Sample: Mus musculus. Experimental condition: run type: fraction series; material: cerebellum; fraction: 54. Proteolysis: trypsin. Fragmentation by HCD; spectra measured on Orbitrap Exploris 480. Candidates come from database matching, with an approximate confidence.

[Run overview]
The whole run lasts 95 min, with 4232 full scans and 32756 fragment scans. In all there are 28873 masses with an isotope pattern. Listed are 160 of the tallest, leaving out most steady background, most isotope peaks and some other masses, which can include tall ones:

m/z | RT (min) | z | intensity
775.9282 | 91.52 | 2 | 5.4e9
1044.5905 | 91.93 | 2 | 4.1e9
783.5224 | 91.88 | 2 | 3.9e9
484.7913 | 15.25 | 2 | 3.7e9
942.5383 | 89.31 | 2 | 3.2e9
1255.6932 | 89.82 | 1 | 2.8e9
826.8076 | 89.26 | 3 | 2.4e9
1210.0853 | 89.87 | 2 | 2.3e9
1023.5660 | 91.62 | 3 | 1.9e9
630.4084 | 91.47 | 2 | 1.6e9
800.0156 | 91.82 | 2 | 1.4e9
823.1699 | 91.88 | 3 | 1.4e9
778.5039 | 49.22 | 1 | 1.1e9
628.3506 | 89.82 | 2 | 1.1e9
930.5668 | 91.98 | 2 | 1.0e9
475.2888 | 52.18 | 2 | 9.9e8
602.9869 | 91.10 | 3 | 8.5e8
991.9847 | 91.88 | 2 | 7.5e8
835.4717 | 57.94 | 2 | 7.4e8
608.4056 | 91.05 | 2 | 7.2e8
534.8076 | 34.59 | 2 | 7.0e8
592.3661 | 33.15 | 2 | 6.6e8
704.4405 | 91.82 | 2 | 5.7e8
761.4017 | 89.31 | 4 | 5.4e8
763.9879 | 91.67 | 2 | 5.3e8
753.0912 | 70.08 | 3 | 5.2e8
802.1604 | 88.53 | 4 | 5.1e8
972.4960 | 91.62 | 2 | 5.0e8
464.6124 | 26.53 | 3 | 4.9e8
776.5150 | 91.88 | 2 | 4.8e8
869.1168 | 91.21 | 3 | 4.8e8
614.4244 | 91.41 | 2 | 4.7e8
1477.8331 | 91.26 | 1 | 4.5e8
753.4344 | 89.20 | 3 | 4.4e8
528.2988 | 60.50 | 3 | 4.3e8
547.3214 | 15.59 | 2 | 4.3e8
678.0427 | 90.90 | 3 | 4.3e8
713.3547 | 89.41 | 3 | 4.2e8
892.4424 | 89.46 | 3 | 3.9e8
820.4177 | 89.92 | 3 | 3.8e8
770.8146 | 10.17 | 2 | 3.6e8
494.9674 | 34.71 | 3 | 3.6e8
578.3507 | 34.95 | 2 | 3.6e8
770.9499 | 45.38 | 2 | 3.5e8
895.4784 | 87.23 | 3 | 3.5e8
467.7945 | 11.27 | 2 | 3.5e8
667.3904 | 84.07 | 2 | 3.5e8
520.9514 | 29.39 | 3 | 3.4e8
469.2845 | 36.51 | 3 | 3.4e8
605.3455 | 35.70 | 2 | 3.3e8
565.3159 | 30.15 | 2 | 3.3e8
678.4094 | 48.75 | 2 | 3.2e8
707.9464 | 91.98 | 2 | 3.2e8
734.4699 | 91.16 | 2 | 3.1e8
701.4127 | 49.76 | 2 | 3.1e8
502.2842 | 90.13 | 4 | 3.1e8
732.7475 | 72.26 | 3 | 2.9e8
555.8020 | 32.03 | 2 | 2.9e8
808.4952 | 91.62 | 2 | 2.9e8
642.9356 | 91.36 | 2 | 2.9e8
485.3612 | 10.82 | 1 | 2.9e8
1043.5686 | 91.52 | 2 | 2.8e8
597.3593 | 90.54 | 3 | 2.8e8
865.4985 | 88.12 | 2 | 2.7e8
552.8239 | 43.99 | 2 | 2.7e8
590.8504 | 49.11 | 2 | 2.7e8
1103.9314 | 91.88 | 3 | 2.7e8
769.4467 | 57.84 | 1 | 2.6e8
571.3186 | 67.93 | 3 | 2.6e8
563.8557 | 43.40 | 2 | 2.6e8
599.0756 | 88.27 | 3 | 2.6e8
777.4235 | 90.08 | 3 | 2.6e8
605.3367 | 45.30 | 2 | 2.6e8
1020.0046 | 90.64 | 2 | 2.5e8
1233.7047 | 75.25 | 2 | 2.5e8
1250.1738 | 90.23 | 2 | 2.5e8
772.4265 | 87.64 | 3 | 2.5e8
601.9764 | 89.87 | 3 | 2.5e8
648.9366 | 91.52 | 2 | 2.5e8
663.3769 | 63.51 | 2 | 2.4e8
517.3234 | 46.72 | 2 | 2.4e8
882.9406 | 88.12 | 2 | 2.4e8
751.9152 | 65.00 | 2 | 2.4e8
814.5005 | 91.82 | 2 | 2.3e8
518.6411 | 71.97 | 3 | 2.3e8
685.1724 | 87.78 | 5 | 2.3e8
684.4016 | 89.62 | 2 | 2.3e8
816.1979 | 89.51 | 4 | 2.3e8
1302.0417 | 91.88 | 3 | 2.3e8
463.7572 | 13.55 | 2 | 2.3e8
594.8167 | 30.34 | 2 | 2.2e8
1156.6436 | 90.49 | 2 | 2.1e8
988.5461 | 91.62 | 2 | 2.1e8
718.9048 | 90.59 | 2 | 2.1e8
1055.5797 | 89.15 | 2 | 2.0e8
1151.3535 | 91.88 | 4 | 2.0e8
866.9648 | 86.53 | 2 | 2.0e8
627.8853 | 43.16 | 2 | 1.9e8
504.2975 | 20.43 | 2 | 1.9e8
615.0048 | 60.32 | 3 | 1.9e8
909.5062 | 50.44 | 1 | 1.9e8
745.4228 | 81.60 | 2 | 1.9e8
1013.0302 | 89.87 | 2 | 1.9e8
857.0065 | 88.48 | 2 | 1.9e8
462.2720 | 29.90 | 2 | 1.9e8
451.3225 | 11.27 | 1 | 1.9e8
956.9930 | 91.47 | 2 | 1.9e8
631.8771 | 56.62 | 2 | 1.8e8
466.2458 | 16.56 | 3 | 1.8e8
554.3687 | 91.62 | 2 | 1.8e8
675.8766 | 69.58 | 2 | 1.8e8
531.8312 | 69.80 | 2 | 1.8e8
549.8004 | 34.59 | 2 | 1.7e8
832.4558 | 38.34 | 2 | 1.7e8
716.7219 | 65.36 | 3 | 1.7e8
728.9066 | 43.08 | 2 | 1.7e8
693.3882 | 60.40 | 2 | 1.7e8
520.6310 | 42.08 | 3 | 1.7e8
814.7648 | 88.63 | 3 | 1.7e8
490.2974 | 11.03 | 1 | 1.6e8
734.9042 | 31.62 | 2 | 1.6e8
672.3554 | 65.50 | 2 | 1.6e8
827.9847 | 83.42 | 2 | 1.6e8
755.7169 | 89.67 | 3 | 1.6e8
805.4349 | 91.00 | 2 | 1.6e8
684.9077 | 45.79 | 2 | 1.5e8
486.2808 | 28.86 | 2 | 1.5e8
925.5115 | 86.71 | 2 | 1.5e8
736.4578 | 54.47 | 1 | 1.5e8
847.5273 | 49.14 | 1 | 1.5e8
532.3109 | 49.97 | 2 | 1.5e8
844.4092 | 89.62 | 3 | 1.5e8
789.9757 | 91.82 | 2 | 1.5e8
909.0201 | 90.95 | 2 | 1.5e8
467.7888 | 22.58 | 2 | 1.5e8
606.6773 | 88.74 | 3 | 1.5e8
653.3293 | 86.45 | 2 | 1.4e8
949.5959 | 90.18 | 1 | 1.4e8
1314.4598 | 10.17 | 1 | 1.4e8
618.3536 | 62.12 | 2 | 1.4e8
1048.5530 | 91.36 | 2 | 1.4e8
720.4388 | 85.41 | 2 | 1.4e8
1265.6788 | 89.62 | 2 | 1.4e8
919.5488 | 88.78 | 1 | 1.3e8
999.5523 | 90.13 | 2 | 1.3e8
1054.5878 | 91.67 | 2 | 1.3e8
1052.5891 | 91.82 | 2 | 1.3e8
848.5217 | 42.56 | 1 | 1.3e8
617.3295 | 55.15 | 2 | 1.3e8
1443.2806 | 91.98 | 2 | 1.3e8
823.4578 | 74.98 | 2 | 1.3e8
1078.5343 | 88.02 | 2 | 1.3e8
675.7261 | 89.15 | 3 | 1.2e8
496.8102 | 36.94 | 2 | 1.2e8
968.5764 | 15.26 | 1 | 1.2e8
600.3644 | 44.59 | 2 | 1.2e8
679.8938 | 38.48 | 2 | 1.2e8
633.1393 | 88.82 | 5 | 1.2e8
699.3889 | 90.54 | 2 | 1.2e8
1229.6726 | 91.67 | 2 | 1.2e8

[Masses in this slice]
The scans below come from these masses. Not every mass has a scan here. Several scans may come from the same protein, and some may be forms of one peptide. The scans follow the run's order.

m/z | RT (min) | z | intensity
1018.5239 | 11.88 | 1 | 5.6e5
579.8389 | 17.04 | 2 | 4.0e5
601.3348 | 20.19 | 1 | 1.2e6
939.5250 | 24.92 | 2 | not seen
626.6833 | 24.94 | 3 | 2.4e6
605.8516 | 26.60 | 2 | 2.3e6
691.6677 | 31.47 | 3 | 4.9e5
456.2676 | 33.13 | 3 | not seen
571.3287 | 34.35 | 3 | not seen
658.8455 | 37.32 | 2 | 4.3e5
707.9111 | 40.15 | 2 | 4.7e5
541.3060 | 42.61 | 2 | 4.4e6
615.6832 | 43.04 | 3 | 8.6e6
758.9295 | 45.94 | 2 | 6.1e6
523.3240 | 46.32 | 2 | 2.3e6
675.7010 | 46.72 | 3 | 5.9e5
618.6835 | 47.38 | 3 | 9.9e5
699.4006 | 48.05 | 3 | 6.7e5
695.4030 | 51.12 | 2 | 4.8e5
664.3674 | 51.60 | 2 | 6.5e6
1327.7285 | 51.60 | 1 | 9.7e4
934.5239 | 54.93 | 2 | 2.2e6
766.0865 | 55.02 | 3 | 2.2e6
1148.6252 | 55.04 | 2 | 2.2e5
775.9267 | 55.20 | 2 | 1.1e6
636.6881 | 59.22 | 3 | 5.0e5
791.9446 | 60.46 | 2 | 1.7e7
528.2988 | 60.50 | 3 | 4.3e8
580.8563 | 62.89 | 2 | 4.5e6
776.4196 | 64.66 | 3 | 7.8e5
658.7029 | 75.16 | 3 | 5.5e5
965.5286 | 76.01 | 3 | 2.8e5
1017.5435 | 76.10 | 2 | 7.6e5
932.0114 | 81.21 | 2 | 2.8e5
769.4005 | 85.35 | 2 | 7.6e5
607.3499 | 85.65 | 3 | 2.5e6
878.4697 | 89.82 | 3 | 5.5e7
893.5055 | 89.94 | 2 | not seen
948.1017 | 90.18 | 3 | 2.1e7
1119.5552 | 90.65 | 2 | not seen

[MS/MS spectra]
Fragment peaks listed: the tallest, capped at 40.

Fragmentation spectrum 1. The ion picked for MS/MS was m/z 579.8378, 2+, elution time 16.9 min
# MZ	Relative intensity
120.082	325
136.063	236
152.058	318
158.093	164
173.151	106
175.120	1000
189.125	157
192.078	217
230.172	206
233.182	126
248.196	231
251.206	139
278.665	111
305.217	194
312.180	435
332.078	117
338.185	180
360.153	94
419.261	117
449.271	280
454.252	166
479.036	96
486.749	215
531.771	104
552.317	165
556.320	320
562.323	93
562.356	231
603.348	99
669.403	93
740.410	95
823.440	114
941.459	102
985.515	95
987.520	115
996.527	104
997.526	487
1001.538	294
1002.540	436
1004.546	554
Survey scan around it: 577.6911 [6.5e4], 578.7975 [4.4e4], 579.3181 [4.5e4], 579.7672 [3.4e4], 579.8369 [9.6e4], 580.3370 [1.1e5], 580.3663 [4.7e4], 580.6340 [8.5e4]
Hits:
#1 (+304.21)-NHIISDR [95%]
Assigned peaks: y1-NH3 = 158.093; y1 = 175.120; whole tag = 305.217; y3-NH3 = 360.153; b1 = 419.261; b2 = 556.320; y5 = 603.348; b3 = 669.403; y6 = 740.410

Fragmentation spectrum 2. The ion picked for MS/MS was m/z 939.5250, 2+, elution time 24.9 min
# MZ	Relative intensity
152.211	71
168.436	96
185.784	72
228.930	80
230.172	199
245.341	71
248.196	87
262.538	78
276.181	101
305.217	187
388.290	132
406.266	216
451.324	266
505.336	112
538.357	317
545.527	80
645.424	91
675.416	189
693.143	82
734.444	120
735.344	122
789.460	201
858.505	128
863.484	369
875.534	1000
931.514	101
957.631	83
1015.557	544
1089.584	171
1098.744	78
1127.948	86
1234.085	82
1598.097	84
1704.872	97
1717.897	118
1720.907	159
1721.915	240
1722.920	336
Hits:
#1 (+304.21)-TVTQEPENHSK(+304.21) [99%]
Assigned peaks: whole tag = 305.217; b1 = 406.266; y1 = 451.324; b2 = 505.336; y2 = 538.357; y3 = 675.416; b4 = 734.444; y4 = 789.460; b5 = 863.484; y6 = 1015.557; b7 = 1089.584

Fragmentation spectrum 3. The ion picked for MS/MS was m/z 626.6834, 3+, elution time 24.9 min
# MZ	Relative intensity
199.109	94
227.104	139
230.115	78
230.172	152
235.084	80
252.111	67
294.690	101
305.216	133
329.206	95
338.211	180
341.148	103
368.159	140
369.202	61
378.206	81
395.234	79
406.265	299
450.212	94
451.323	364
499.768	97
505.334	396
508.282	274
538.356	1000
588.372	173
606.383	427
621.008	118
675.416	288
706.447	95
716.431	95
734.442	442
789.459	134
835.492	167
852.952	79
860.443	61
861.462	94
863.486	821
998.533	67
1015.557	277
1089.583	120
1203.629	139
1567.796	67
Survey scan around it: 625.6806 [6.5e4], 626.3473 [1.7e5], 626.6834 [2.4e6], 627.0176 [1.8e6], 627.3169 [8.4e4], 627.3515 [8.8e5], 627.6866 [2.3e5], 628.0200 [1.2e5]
The same neutral mass as scan 2, in a different charge state and at about the same time. Recurring here: that scan's b4, b5, b7, y1, y2, y3, y4 and y6.
Hits:
#1 (+304.21)-TVTQEPENHSK(+304.21) [99%]
Assigned peaks: int EP-CO = 199.109; int EP = 227.104; int TQ = 230.115; int NH = 252.111; whole tag = 305.216; y3-H2O^2+ = 329.206; y3^2+ = 338.211; int PEN = 341.148; y4^2+ = 395.234; b1 = 406.265; y1 = 451.323; y6-NH3^2+ = 499.768; b2 = 505.334; y6^2+ = 508.282; y2 = 538.356; b3-H2O = 588.372; b3 = 606.383; precursor-NH3^3+ = 621.008; y3 = 675.416; a4 = 706.447; b4-H2O = 716.431; b4 = 734.442; y4 = 789.459; a5 = 835.492; b5 = 863.486; y6-NH3 = 998.533; y6 = 1015.557; b7 = 1089.583; b8 = 1203.629

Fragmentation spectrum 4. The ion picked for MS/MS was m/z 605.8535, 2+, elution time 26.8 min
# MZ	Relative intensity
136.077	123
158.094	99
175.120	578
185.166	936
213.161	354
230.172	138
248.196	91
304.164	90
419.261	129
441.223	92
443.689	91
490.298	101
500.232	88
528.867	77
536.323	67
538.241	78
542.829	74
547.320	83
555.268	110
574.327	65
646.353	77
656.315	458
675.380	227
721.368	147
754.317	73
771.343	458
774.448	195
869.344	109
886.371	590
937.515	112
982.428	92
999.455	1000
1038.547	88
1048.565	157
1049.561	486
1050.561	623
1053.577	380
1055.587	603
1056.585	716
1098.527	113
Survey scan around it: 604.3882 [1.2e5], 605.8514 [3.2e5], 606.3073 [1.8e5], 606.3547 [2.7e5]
Hits:
#1 (+304.21)-NQQVYVR [99%]
Assigned peaks: immonium Y = 136.077; y1-NH3 = 158.094; y1 = 175.120; b1 = 419.261; y4 = 536.323; b2 = 547.320; b3 = 675.380; b4 = 774.448; b5 = 937.515

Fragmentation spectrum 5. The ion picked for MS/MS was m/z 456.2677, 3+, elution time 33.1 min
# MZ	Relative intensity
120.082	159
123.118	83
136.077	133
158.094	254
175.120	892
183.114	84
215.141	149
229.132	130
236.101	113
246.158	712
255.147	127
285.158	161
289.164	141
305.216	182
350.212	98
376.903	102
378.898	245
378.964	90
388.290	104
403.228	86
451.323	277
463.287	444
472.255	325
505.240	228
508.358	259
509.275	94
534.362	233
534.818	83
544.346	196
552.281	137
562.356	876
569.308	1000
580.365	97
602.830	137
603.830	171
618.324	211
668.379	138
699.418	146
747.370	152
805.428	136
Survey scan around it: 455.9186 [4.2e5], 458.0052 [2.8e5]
Hits:
#1 (+304.21)-ASVHVPPEAR [99%]
Assigned peaks: y1-NH3 = 158.094; y1 = 175.120; y2-NH3 = 229.132; y2 = 246.158; y5^2+ = 285.158; whole tag = 305.216; b4^2+ = 350.212; b2 = 463.287; y4 = 472.255; a3 = 534.362; b3-H2O = 544.346; y5-NH3 = 552.281; b3 = 562.356; y5 = 569.308; y6 = 668.379; b4 = 699.418

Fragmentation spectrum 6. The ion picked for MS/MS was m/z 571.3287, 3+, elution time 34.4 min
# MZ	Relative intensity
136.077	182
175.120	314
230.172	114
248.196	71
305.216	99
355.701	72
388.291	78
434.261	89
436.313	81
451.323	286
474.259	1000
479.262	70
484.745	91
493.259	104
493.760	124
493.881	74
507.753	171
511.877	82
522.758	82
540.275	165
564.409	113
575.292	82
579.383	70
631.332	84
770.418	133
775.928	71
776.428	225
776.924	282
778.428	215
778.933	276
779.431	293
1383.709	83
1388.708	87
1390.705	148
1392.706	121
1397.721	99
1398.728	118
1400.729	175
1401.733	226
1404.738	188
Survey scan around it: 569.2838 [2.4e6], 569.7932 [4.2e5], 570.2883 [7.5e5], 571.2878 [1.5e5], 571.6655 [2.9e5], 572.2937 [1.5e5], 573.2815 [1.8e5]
Hits:
#1 (+304.21)-REHEEYLK(+304.21) [90%]
Assigned peaks: immonium Y = 136.077; whole tag = 305.216; b3-NH3^2+ = 355.701; y1 = 451.323; b5-NH3^2+ = 484.745; b5^2+ = 493.259; b5^2+ isotope = 493.760; y2 = 564.409; b7^2+ = 631.332

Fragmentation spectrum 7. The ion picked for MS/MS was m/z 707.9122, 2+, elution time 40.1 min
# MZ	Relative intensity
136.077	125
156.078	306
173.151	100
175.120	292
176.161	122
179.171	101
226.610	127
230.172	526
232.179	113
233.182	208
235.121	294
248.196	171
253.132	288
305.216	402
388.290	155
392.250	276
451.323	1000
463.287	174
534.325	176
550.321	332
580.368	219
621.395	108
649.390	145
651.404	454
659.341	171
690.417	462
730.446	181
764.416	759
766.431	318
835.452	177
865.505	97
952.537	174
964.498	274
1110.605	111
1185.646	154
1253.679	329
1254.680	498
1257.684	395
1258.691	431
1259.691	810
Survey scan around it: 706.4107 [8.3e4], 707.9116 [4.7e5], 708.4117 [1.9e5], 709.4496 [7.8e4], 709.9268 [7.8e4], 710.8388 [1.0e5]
Hits:
#1 (+304.21)-SASVDAEK(+304.21) [99%]
Assigned peaks: whole tag = 305.216; b1 = 392.250; y1 = 451.323; b2 = 463.287; b3 = 550.321; y2 = 580.368; a4 = 621.395; b4 = 649.390; y3 = 651.404; b5 = 764.416; y4 = 766.431; b6 = 835.452; y5 = 865.505; y6 = 952.537; b7 = 964.498

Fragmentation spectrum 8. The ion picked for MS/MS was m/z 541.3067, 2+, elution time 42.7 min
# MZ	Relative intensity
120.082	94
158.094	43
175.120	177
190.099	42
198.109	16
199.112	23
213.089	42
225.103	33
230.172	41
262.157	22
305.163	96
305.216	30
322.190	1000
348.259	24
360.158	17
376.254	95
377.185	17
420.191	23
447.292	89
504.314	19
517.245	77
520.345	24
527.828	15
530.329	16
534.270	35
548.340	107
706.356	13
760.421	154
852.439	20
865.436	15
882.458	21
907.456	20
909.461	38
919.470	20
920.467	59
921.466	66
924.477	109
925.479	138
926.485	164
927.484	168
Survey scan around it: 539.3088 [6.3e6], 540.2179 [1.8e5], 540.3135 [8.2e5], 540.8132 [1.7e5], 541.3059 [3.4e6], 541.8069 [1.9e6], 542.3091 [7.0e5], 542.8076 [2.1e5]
Hits:
#1 (+304.21)-AATPDFR [98%]
Assigned peaks: immonium F = 120.082; y1-NH3 = 158.094; y1 = 175.120; int PD = 213.089; y2-NH3 = 305.163; whole tag = 305.216; y2 = 322.190; a1 = 348.259; int PDF = 360.158; b1 = 376.254; y3-NH3 = 420.191; b2 = 447.292; y4-NH3 = 517.245; a3 = 520.345; b3-H2O = 530.329; y4 = 534.270; b3 = 548.340; y6 = 706.356; b5 = 760.421

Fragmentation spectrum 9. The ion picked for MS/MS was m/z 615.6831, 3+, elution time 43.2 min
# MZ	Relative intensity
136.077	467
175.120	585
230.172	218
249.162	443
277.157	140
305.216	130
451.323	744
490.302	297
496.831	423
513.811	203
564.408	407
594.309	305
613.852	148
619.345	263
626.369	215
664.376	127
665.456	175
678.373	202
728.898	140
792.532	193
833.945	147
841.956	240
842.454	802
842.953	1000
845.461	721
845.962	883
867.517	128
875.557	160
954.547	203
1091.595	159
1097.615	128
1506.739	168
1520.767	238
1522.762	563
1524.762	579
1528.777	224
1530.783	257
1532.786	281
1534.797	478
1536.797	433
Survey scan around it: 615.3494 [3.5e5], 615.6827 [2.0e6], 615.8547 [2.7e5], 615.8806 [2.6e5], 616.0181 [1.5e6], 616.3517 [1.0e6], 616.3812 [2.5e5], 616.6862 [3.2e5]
Hits:
#1 (+304.21)-SSDK(+304.21)AEETLTR [99%]
Assigned peaks: y1 = 175.120; whole tag = 305.216; y4 = 490.302; b4^2+ = 513.811; b3 = 594.309; b6^2+ = 613.852; y5 = 619.345; y8^2+ = 626.369; b7^2+ = 678.373; b8^2+ = 728.898

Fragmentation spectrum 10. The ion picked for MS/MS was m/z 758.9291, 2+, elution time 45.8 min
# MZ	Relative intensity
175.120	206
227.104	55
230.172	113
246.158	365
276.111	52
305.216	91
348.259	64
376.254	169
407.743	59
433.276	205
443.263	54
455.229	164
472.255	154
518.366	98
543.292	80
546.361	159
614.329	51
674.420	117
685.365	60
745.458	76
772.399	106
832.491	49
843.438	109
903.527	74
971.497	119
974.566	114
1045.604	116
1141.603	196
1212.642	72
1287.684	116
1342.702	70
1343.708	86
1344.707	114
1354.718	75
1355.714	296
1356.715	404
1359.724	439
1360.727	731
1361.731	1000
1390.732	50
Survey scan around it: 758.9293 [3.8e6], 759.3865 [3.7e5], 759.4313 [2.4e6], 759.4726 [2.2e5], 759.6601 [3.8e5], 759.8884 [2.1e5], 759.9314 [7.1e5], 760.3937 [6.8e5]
Hits:
#1 (+304.21)-AGLQASAAAPEAR [99%]
Assigned peaks: y1 = 175.120; int PE = 227.104; y2 = 246.158; whole tag = 305.216; a1 = 348.259; b1 = 376.254; b2 = 433.276; y4-NH3 = 455.229; y4 = 472.255; a3 = 518.366; y5 = 543.292; b3 = 546.361; y6 = 614.329; b4 = 674.420; y7 = 685.365; b5 = 745.458; y8 = 772.399; b6 = 832.491; y9 = 843.438; b7 = 903.527; y10 = 971.497; b8 = 974.566; b9 = 1045.604; y12 = 1141.603

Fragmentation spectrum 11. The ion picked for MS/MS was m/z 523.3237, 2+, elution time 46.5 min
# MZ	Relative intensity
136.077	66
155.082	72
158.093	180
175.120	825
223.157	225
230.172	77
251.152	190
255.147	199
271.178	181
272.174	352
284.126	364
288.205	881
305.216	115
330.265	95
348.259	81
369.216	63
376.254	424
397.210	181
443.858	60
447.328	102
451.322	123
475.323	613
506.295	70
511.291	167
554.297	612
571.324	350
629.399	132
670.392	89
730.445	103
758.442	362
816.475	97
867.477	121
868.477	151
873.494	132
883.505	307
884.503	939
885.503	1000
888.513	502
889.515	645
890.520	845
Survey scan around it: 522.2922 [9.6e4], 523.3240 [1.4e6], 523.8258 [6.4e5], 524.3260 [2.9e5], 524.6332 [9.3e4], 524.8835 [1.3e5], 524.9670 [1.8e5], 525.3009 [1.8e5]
Hits:
#1 (+304.21)-AVPGELR [40%]
#2 (+304.21)-AVPGEIR [35%]
These differ only by I and L, which have the same mass.
Assigned peaks, assuming the first: y1-NH3 = 158.093; y1 = 175.120; y2-NH3 = 271.178; int PGE = 284.126; y2 = 288.205; whole tag = 305.216; a1 = 348.259; b1 = 376.254; int PGEL = 397.210; a2 = 447.328; b2 = 475.323; y5-NH3 = 554.297; y5 = 571.324; b4 = 629.399; y6 = 670.392; a5 = 730.445; b5 = 758.442

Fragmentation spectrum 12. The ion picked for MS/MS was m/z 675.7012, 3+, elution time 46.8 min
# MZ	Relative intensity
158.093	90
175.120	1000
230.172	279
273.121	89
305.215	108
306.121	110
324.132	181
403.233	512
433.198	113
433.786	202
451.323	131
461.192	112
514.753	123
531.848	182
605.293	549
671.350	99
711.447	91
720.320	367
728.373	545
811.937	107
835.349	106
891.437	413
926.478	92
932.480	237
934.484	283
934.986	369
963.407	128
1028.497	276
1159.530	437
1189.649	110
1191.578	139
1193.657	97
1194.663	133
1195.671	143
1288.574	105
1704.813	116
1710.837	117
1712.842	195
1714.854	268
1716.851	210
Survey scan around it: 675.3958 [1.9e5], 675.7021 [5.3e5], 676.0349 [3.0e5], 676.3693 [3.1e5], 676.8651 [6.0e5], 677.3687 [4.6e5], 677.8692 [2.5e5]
Hits:
#1 (+304.21)-K(+304.21)EPVQDDSDLDR [99%]
Assigned peaks: y1-NH3 = 158.093; y1 = 175.120; y2-NH3 = 273.121; whole tag = 305.215; y3 = 403.233; b2^2+ = 433.786; b4^2+ = 531.848; y5 = 605.293; y6 = 720.320; b9^2+ = 811.937; y7 = 835.349; y8 = 963.407; y10 = 1159.530; y11 = 1288.574

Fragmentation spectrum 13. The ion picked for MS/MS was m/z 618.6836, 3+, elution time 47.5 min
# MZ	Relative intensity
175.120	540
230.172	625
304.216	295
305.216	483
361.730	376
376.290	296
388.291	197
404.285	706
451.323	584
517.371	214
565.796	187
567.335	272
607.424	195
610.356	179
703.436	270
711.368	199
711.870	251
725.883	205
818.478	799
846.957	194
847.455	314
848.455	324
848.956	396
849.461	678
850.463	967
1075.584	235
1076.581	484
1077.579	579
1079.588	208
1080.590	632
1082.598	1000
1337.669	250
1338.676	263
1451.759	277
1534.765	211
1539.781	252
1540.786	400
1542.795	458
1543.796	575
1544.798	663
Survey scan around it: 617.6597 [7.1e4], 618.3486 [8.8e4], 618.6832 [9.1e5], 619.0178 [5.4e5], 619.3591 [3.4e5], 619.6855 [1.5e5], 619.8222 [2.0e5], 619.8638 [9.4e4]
Hits:
#1 (+304.21)-VIGENAEDDRK(+304.21) [99%]
Assigned peaks: y2^2+ = 304.216; whole tag = 305.216; y3^2+ = 361.730; a1 = 376.290; b1 = 404.285; y1 = 451.323; b2 = 517.371; y2 = 607.424; b4 = 703.436; y10^2+ = 725.883; y9 = 1337.669; y9 isotope = 1338.676

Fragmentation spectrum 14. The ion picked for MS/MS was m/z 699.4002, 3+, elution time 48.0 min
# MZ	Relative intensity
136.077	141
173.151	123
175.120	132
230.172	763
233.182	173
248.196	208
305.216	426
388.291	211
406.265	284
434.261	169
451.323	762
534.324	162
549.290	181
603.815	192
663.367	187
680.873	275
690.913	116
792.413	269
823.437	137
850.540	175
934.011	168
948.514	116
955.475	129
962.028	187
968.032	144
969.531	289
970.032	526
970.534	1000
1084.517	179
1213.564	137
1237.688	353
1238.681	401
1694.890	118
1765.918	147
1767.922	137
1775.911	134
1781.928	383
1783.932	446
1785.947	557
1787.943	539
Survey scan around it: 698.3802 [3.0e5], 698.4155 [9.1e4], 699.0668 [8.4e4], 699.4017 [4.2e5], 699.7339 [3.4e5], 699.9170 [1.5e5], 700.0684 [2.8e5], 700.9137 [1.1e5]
Hits:
#1 (+304.21)-TQEEYEEK(+304.21)K(+304.21) [99%]
Assigned peaks: immonium Y = 136.077; whole tag = 305.216; b1 = 406.265; y1 = 451.323; b2 = 534.324; b3 = 663.367; b4 = 792.413; b8^2+ = 823.437; b5 = 955.475; b6 = 1084.517; b7 = 1213.564

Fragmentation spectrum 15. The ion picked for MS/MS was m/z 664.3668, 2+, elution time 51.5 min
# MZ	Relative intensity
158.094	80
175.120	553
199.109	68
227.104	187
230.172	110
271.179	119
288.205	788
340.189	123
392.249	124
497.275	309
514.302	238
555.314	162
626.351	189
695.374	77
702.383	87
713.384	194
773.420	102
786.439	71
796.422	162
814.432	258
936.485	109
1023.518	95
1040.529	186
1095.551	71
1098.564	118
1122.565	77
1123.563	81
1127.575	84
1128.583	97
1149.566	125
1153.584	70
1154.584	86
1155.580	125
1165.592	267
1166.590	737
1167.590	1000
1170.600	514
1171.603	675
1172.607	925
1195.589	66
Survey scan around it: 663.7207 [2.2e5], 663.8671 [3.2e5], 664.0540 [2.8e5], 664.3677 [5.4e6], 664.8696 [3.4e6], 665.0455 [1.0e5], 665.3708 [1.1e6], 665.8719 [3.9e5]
Hits:
#1 (+304.21)-SYASTPELR [99%]
Assigned peaks: y1-NH3 = 158.094; y1 = 175.120; int TP = 199.109; int PE = 227.104; y2-NH3 = 271.179; y2 = 288.205; int PEL = 340.189; b1 = 392.249; y4-NH3 = 497.275; y4 = 514.302; b2 = 555.314; b3 = 626.351; b4-H2O = 695.374; y6 = 702.383; b4 = 713.384; y7 = 773.420; a5 = 786.439; b5-H2O = 796.422; b5 = 814.432; y8 = 936.485; b7 = 1040.529

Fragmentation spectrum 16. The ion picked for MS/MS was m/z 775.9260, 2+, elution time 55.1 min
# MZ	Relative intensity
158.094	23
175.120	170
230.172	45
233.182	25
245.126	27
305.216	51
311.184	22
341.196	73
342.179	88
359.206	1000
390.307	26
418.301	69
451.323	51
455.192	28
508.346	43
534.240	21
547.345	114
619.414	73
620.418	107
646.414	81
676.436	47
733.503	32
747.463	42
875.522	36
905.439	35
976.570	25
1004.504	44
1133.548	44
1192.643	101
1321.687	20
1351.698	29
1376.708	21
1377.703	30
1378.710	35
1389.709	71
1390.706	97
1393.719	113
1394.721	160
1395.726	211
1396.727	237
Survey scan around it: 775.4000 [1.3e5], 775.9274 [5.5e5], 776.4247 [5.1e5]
Hits:
#1 (+304.21)-LEVTQTTDPSR [99%]
Assigned peaks: y1-NH3 = 158.094; y1 = 175.120; y2-NH3 = 245.126; whole tag = 305.216; y3-H2O = 341.196; y3-NH3 = 342.179; y3 = 359.206; a1 = 390.307; b1 = 418.301; b2 = 547.345; b3 = 646.414; b4 = 747.463; b5 = 875.522; y8 = 905.439; b6 = 976.570; y9 = 1004.504; y10 = 1133.548; b8 = 1192.643

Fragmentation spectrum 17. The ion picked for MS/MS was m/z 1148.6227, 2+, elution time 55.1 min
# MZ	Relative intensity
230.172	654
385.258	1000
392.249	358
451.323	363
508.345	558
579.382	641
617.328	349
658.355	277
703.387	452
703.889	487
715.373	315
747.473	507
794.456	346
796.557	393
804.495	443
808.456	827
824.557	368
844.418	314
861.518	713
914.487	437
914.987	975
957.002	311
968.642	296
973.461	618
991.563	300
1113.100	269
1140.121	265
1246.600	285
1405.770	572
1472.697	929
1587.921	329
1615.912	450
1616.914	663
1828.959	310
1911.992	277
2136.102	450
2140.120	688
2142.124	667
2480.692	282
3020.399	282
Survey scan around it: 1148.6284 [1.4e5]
Hits:
#1 (+304.21)-SK(+304.21)PEGTEATESADLPR [90%]
Assigned peaks: y3 = 385.258; b1 = 392.249; y6 = 658.355; a2 = 796.557; b2 = 824.557; precursor-NH3^2+ = 1140.121; y12 = 1246.600; y14 = 1472.697; b13 = 1911.992

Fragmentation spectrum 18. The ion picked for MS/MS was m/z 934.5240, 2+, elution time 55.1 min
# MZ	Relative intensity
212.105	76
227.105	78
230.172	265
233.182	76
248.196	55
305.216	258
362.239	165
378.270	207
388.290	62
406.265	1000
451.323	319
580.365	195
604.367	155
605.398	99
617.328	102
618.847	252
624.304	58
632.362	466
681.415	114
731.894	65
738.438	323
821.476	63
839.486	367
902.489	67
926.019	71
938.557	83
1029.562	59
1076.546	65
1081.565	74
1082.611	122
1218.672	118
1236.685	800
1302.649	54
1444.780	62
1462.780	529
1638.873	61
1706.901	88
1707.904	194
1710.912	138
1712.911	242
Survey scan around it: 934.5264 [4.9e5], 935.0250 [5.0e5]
Hits:
#1 (+304.21)-TPEPGGSVTGTEK(+304.21) [99%]
Assigned peaks: int PGG = 212.105; int PE = 227.105; whole tag = 305.216; a1 = 378.270; b1 = 406.265; y1 = 451.323; y2 = 580.365; a3 = 604.367; y10^2+ = 618.847; b3 = 632.362; y3 = 681.415; y12^2+ = 731.894; y4 = 738.438; y5-H2O = 821.476; y5 = 839.486; y6 = 938.557; b8 = 1029.562; y8 = 1082.611; y10-H2O = 1218.672; y10 = 1236.685; y12-H2O = 1444.780; y12 = 1462.780

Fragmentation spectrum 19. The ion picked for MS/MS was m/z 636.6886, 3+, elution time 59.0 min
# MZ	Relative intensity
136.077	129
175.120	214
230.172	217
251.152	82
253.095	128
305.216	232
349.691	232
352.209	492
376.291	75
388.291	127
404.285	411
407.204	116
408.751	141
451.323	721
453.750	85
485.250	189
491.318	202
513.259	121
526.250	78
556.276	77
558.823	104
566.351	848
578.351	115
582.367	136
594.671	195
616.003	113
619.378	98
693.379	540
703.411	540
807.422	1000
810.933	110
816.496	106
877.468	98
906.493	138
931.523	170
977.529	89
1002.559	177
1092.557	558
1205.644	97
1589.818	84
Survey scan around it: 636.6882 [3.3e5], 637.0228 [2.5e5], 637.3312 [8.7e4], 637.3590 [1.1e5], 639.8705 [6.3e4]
Hits:
#1 (+304.21)-VSSDNVADLHDK(+304.21) [99%]
Assigned peaks: int LH = 251.152; int HD = 253.095; whole tag = 305.216; y3^2+ = 352.209; a1 = 376.291; b1 = 404.285; y4^2+ = 408.751; y1 = 451.323; b2 = 491.318; y2 = 566.351; b3 = 578.351; b4 = 693.379; y3 = 703.411; b5 = 807.422; y4 = 816.496; b6 = 906.493; y5 = 931.523; b7 = 977.529; y6 = 1002.559; b8 = 1092.557; b9 = 1205.644

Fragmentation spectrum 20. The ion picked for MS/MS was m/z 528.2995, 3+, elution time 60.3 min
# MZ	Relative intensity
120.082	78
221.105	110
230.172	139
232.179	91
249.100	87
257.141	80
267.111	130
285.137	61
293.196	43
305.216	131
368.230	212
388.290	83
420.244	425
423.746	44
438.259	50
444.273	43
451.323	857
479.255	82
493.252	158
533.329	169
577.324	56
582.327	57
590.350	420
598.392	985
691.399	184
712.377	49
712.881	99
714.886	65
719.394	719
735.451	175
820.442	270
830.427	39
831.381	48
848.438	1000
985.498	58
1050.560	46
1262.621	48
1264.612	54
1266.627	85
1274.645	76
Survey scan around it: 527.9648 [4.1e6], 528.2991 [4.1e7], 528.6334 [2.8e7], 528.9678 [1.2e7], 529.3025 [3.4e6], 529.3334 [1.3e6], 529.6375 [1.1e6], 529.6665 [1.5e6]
Hits:
#1 (+304.21)-DLGEEHFK(+304.21) [99%]
Assigned peaks: immonium F = 120.082; int EH-H2O = 249.100; int HF-CO = 257.141; int EH = 267.111; int HF = 285.137; whole tag = 305.216; y3^2+ = 368.230; b1 = 420.244; y4-H2O^2+ = 423.746; y1 = 451.323; b6^2+ = 493.252; b2 = 533.329; y7^2+ = 582.327; b3 = 590.350; y2 = 598.392; a4 = 691.399; b4 = 719.394; y3 = 735.451; a5 = 820.442; b5-H2O = 830.427; b5 = 848.438; b6 = 985.498; y6 = 1050.560

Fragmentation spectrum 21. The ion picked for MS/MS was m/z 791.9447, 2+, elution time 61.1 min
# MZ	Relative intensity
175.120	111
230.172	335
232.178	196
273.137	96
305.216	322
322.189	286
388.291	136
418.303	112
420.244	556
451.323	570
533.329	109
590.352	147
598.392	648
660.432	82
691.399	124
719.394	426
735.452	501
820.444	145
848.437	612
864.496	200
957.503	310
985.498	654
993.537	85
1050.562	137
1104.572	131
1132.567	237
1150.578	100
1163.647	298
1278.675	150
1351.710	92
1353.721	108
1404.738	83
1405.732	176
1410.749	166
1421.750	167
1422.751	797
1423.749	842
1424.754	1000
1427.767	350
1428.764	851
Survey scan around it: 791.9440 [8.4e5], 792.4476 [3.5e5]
The same neutral mass as scan 20, in a different charge state. Shared peaks include that scan's b3, b4, b5, b6, y1, y2, y3 and y6.
Hits:
#1 (+304.21)-DLGEEHFK(+304.21) [99%]
Assigned peaks: whole tag = 305.216; b1 = 420.244; y1 = 451.323; b2 = 533.329; b3 = 590.352; y2 = 598.392; a4 = 691.399; b4 = 719.394; y3 = 735.452; a5 = 820.444; b5 = 848.437; y4 = 864.496; a6 = 957.503; b6 = 985.498; y5 = 993.537; y6 = 1050.562; a7 = 1104.572; b7 = 1132.567; y7 = 1163.647

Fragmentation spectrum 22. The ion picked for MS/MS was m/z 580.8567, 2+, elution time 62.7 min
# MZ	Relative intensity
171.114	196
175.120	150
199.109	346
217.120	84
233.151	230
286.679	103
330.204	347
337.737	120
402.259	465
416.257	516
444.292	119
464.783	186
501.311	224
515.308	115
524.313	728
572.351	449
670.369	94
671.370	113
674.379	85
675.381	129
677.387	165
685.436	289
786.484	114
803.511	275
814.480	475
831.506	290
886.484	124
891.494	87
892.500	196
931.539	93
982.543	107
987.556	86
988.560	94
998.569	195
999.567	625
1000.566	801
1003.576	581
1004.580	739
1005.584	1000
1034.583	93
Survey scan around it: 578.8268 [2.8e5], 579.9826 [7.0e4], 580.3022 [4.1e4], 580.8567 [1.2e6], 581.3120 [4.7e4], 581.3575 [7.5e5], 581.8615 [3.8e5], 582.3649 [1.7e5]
Hits:
#1 (+304.21)-RQLEPTL [80%]
Assigned peaks: y2 = 233.151; y3 = 330.204; b4^2+ = 416.257; b5^2+ = 464.783; b6^2+ = 515.308; b2-NH3 = 572.351; b3-NH3 = 685.436; a4 = 803.511; b4-NH3 = 814.480; b4 = 831.506

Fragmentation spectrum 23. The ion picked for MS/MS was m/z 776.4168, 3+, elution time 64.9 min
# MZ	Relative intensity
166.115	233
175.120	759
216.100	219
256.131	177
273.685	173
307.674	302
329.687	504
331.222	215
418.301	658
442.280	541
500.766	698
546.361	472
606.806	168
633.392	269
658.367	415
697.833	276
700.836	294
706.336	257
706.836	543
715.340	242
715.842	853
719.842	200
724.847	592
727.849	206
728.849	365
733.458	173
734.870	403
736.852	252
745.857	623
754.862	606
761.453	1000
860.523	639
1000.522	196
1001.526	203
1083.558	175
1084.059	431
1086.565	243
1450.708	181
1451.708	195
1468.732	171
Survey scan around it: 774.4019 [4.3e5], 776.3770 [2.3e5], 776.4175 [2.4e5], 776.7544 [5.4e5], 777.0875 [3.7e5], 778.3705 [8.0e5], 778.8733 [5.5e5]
Hits:
#1 (+304.21)-LQSQVPGTPDAGVDTPERR [99%]
Assigned peaks: y2^2+ = 166.115; y1 = 175.120; int QS = 216.100; int PGT = 256.131; y5^2+ = 329.687; y2 = 331.222; b1 = 418.301; y9^2+ = 500.766; b2 = 546.361; y11^2+ = 606.806; b3 = 633.392; y5 = 658.367; a4 = 733.458; b4 = 761.453; b5 = 860.523; y9 = 1000.522; y9 isotope = 1001.526; y14-NH3 = 1450.708; y14-NH3 isotope = 1451.708

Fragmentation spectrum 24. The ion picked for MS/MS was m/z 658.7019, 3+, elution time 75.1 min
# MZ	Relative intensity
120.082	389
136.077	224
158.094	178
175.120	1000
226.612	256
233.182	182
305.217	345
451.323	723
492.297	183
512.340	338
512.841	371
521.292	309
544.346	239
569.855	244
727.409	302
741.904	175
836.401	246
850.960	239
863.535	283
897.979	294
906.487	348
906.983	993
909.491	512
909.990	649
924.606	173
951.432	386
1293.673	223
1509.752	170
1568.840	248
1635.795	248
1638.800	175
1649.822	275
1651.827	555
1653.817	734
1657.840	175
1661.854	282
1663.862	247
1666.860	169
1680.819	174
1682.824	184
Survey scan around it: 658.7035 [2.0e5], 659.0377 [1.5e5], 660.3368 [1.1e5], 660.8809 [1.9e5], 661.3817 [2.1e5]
Hits:
#1 (+304.21)-TDEADDVK(+304.21)FAVR [99%]
Assigned peaks: immonium F = 120.082; y1-NH3 = 158.094; y1 = 175.120; whole tag = 305.217; y4 = 492.297; y6^2+ = 512.340; y6^2+ isotope = 512.841; b2 = 521.292; y7^2+ = 569.855; y10^2+ = 727.409; b8^2+ = 741.904; b5 = 836.401; b10^2+ = 850.960; y5 = 924.606; b6 = 951.432; y11 = 1568.840

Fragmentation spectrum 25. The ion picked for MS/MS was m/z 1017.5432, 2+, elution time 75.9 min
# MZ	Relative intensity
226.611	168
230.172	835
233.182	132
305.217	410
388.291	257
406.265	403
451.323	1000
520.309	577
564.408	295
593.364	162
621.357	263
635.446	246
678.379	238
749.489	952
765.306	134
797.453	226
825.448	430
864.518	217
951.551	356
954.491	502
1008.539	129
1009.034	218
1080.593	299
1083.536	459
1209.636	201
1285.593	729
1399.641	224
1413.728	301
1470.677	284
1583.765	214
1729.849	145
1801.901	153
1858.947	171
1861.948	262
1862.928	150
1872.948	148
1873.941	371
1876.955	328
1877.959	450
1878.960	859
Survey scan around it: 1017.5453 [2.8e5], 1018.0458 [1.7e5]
Hits:
#1 (+304.21)-TNTGFEESDGGALK(+304.21) [99%]
Assigned peaks: whole tag = 305.217; b1 = 406.265; y1 = 451.323; b2 = 520.309; y2 = 564.408; a3 = 593.364; b3 = 621.357; y3 = 635.446; b4 = 678.379; y5 = 749.489; a5 = 797.453; b5 = 825.448; y6 = 864.518; y7 = 951.551; b6 = 954.491; precursor-H2O^2+ = 1008.539; precursor-NH3^2+ = 1009.034; y8 = 1080.593; b7 = 1083.536; y9 = 1209.636; b9 = 1285.593; b11 = 1399.641; y11 = 1413.728; b12 = 1470.677; b13 = 1583.765

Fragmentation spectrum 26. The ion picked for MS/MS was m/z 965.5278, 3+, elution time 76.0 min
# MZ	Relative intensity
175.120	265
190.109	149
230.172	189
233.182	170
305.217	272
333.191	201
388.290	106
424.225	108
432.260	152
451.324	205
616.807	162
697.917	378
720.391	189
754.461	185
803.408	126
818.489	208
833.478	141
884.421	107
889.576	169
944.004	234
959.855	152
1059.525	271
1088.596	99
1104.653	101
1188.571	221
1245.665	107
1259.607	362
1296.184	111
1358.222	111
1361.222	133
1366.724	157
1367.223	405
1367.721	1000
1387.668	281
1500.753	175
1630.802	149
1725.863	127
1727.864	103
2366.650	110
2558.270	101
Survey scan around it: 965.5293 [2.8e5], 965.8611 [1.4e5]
Hits:
#1 (+304.21)-TQGELK(+304.21)ELQAEQQNQEVTGR [99%]
Assigned peaks: y1 = 175.120; whole tag = 305.217; y3 = 333.191; y4 = 432.260; b7^2+ = 697.917; b4 = 720.391; b8^2+ = 754.461; y7 = 803.408; b9^2+ = 818.489; b5 = 833.478; precursor-NH3^3+ = 959.855; y9 = 1059.525; y10 = 1188.571; y11 = 1259.607; y12 = 1387.668; y13 = 1500.753

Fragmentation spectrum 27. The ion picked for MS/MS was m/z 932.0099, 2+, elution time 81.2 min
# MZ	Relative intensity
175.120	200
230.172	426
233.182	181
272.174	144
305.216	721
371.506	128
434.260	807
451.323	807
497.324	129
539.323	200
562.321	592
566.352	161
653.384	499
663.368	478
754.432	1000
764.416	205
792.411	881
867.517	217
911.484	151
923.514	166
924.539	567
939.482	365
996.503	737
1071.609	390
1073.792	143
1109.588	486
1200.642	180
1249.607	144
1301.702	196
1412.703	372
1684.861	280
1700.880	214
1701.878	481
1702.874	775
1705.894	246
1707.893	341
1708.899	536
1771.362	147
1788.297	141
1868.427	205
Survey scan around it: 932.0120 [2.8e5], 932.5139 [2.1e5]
Hits:
#1 (+304.21)-EQTEFGITSDK(+304.21) [99%]
Assigned peaks: whole tag = 305.216; b1 = 434.260; y1 = 451.323; b2 = 562.321; y2 = 566.352; y3 = 653.384; b3 = 663.368; y4 = 754.432; a4 = 764.416; b4 = 792.411; y5 = 867.517; a5 = 911.484; y6 = 924.539; b5 = 939.482; b6 = 996.503; y7 = 1071.609; b7 = 1109.588; y8 = 1200.642; y9 = 1301.702; b10 = 1412.703

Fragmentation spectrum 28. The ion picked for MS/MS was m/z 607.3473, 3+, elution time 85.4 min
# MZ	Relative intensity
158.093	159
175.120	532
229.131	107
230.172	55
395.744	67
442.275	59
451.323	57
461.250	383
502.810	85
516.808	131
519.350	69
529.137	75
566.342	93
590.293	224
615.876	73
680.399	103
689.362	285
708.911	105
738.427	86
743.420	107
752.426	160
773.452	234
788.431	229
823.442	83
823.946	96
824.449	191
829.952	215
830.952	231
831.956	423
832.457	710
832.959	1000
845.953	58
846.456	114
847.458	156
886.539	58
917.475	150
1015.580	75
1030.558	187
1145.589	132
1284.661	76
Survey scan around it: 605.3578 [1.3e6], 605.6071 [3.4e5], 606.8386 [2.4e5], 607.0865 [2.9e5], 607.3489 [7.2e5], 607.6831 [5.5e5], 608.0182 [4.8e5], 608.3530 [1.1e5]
Hits:
#1 (+304.21)-TIRDLEVVEGSAAR [99%]
Assigned peaks: y1-NH3 = 158.093; y1 = 175.120; y2-NH3 = 229.131; b4^2+ = 395.744; y5 = 461.250; b6^2+ = 516.808; b2 = 519.350; b7^2+ = 566.342; y6 = 590.293; b8^2+ = 615.876; b9^2+ = 680.399; y7 = 689.362; b10^2+ = 708.911; b11-H2O^2+ = 743.420; b11^2+ = 752.426; b4-NH3 = 773.452; y8 = 788.431; b5-NH3 = 886.539; y9 = 917.475; b6-NH3 = 1015.580; y10 = 1030.558; y11 = 1145.589; y12-NH3 = 1284.661

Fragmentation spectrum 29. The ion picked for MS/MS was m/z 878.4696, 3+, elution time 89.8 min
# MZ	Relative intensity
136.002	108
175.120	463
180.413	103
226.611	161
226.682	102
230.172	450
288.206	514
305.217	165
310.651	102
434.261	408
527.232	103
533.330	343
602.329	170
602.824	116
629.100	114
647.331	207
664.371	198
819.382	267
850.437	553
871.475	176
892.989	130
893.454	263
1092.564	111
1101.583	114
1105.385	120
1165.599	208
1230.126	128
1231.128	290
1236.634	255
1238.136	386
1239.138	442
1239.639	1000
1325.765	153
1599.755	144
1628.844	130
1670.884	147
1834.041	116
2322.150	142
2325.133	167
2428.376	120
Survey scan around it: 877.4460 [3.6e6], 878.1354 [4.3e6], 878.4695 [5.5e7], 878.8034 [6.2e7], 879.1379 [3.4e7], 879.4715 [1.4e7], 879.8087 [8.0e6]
Hits:
#1 (+304.21)-EVMADLEESK(+304.21)YQNAELR [99%]
Assigned peaks: y1 = 175.120; y2 = 288.206; whole tag = 305.217; b1 = 434.261; b2 = 533.330; y5 = 602.329; b3 = 664.371; b5 = 850.437; y7 = 893.454; b7 = 1092.564; y8 = 1325.765; y11 = 1670.884

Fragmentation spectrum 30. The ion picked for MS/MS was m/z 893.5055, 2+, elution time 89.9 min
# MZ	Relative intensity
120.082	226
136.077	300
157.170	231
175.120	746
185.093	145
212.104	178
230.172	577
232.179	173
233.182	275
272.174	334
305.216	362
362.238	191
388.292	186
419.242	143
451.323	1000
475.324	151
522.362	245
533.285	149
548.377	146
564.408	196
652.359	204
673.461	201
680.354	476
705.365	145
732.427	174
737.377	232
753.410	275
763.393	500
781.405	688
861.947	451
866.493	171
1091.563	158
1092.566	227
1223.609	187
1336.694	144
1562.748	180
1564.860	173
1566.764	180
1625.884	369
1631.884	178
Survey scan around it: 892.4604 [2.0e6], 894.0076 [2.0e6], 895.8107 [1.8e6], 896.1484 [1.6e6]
Hits:
#1 (+304.21)-GIQETEEMLK(+304.21) [99%]
Assigned peaks: whole tag = 305.216; b1 = 362.238; y1 = 451.323; b2 = 475.324; y2 = 564.408; b4 = 732.427; b7 = 1091.563

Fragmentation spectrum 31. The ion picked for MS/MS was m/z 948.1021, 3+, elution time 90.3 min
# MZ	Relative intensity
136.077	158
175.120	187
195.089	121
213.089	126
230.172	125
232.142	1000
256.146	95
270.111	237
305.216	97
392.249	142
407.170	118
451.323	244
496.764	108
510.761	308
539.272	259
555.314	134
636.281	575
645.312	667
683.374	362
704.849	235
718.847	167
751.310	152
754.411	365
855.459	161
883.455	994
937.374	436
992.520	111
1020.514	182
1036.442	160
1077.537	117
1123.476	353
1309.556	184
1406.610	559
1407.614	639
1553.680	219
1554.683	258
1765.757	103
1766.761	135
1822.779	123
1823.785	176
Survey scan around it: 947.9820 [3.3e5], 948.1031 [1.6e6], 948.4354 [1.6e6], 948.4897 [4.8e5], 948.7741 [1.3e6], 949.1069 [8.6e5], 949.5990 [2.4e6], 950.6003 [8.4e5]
Hits:
#1 (+304.21)-SYQAEHGPDFPWSVGEDMSADGR [99%]
Assigned peaks: immonium Y = 136.077; y1 = 175.120; int HG = 195.089; int PD = 213.089; y2 = 232.142; int GPD = 270.111; whole tag = 305.216; b1 = 392.249; int HGPD = 407.170; b6^2+ = 510.761; b7^2+ = 539.272; b2 = 555.314; y6 = 636.281; b9^2+ = 645.312; b3 = 683.374; b10^2+ = 718.847; y7 = 751.310; b4 = 754.411; a5 = 855.459; b5 = 883.455; y9 = 937.374; a6 = 992.520; b6 = 1020.514; y10 = 1036.442; b7 = 1077.537; y11 = 1123.476; y12 = 1309.556; y13 = 1406.610; y13 isotope = 1407.614; y14 = 1553.680; y14 isotope = 1554.683; y16 = 1765.757; y16 isotope = 1766.761; y17 = 1822.779; y17 isotope = 1823.785

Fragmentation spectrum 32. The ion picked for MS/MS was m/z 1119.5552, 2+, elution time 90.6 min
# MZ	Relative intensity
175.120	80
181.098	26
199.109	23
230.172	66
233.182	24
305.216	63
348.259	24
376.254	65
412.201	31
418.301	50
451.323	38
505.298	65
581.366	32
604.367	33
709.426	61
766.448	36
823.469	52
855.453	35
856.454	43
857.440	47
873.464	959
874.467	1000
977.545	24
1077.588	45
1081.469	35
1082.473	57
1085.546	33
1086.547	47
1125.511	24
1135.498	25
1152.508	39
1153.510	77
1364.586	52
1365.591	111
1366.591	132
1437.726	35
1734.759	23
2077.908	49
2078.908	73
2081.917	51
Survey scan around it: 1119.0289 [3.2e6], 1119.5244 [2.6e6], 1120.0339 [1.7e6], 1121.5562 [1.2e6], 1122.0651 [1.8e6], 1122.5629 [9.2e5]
Hits:
#1 (+304.21)-LYQGGPGGGGSSGGPTIEEVD [90%]
Assigned peaks: whole tag = 305.216; b1 = 418.301; b2 = 581.366; b3 = 709.426; b4 = 766.448; b5 = 823.469; b7 = 977.545

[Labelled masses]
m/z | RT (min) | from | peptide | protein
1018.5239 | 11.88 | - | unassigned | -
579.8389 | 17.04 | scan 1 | (+304.21)-NHIISDR | Cul4a
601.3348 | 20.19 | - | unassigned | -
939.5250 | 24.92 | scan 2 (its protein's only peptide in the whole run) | (+304.21)-TVTQEPENHSK(+304.21) | Abcd2 (rests on one peptide)
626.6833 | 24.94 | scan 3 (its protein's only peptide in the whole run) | (+304.21)-TVTQEPENHSK(+304.21) | Abcd2 (rests on one peptide)
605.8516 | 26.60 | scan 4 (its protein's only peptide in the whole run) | (+304.21)-NQQVYVR | Wasf3 (rests on one peptide)
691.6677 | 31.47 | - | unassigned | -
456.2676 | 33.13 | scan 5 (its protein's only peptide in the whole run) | (+304.21)-ASVHVPPEAR | Frs2 (rests on one peptide)
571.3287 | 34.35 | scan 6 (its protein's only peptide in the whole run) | (+304.21)-REHEEYLK(+304.21) | Ddrgk1 (rests on one peptide)
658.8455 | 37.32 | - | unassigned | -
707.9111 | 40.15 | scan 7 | (+304.21)-SASVDAEK(+304.21) | Cul4a (or a close relative)
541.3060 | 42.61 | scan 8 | (+304.21)-AATPDFR | Mylk
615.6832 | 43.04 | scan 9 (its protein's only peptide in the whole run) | (+304.21)-SSDK(+304.21)AEETLTR | Ddx50 (rests on one peptide)
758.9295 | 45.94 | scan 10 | (+304.21)-AGLQASAAAPEAR | Ampd2
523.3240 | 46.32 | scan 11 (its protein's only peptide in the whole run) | (+304.21)-AVPGELR (only a guess) | Trim35 (or a close relative), if the peptide is right (rests on one peptide)
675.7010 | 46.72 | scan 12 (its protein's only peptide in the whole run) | (+304.21)-K(+304.21)EPVQDDSDLDR | Dync1i1 (rests on one peptide)
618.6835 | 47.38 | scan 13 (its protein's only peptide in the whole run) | (+304.21)-VIGENAEDDRK(+304.21) | Vars2 (rests on one peptide)
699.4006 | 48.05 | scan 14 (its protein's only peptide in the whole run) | (+304.21)-TQEEYEEK(+304.21)K(+304.21) | Vcan (rests on one peptide)
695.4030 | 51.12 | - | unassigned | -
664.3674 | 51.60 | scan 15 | (+304.21)-SYASTPELR | Dock9 (or a close relative)
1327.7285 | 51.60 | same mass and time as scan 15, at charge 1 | (+304.21)-SYASTPELR | Dock9 (or a close relative)
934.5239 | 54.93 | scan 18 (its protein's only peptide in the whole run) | (+304.21)-TPEPGGSVTGTEK(+304.21) | Fam210b (rests on one peptide)
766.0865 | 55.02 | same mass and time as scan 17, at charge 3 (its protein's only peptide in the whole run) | (+304.21)-SK(+304.21)PEGTEATESADLPR | Cacna1b (rests on one peptide)
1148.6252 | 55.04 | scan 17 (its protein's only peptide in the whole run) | (+304.21)-SK(+304.21)PEGTEATESADLPR | Cacna1b (rests on one peptide)
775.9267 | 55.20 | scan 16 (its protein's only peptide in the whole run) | (+304.21)-LEVTQTTDPSR | Sez6l2 (or a close relative) (rests on one peptide)
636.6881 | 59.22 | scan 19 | (+304.21)-VSSDNVADLHDK(+304.21) | Psmb5
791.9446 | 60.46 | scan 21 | (+304.21)-DLGEEHFK(+304.21) | ALB of Bos taurus, a contaminant
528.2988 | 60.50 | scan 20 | (+304.21)-DLGEEHFK(+304.21) | ALB of Bos taurus, a contaminant
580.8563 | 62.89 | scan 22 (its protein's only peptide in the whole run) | (+304.21)-RQLEPTL (uncertain) | Chmp7, if the peptide is right (rests on one peptide)
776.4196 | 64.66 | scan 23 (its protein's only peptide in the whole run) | (+304.21)-LQSQVPGTPDAGVDTPERR | Zgpat (rests on one peptide)
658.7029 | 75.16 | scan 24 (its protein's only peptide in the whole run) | (+304.21)-TDEADDVK(+304.21)FAVR | Nemf (rests on one peptide)
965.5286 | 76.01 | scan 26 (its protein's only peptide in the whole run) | (+304.21)-TQGELK(+304.21)ELQAEQQNQEVTGR | Cgn (rests on one peptide)
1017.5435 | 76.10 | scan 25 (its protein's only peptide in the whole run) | (+304.21)-TNTGFEESDGGALK(+304.21) | Ankrd44 (rests on one peptide)
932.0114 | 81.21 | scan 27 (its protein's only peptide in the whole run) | (+304.21)-EQTEFGITSDK(+304.21) | Ikbkb (rests on one peptide)
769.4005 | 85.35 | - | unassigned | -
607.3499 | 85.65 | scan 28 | (+304.21)-TIRDLEVVEGSAAR | Mylk
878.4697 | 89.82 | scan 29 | (+304.21)-EVMADLEESK(+304.21)YQNAELR | Ampd2
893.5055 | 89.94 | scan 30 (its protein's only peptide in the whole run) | (+304.21)-GIQETEEMLK(+304.21) | Mul1 (rests on one peptide)
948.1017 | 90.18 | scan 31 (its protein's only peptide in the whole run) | (+304.21)-SYQAEHGPDFPWSVGEDMSADGR | Abhd16a (rests on one peptide)
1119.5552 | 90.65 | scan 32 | (+304.21)-LYQGGPGGGGSSGGPTIEEVD | Hspa2

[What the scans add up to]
- Scans 1 and 7: 2 peptides of Cullin-4A (Cul4a, Q3TCH7). These scans cover residues 180-186 and 466-473 of its 759 residues. 1 of the peptides could also come from a close relative.
- Scans 8 and 28: 2 peptides of Myosin light chain kinase, smooth muscle (Mylk, Q6PDN3). These scans cover residues 963-969 and 1836-1849 of its 1941 residues.
- Scans 10 and 29: 2 peptides of AMP deaminase 2 (Ampd2, Q9DBT5). These scans cover residues 20-32 and 470-486 of its 824 residues.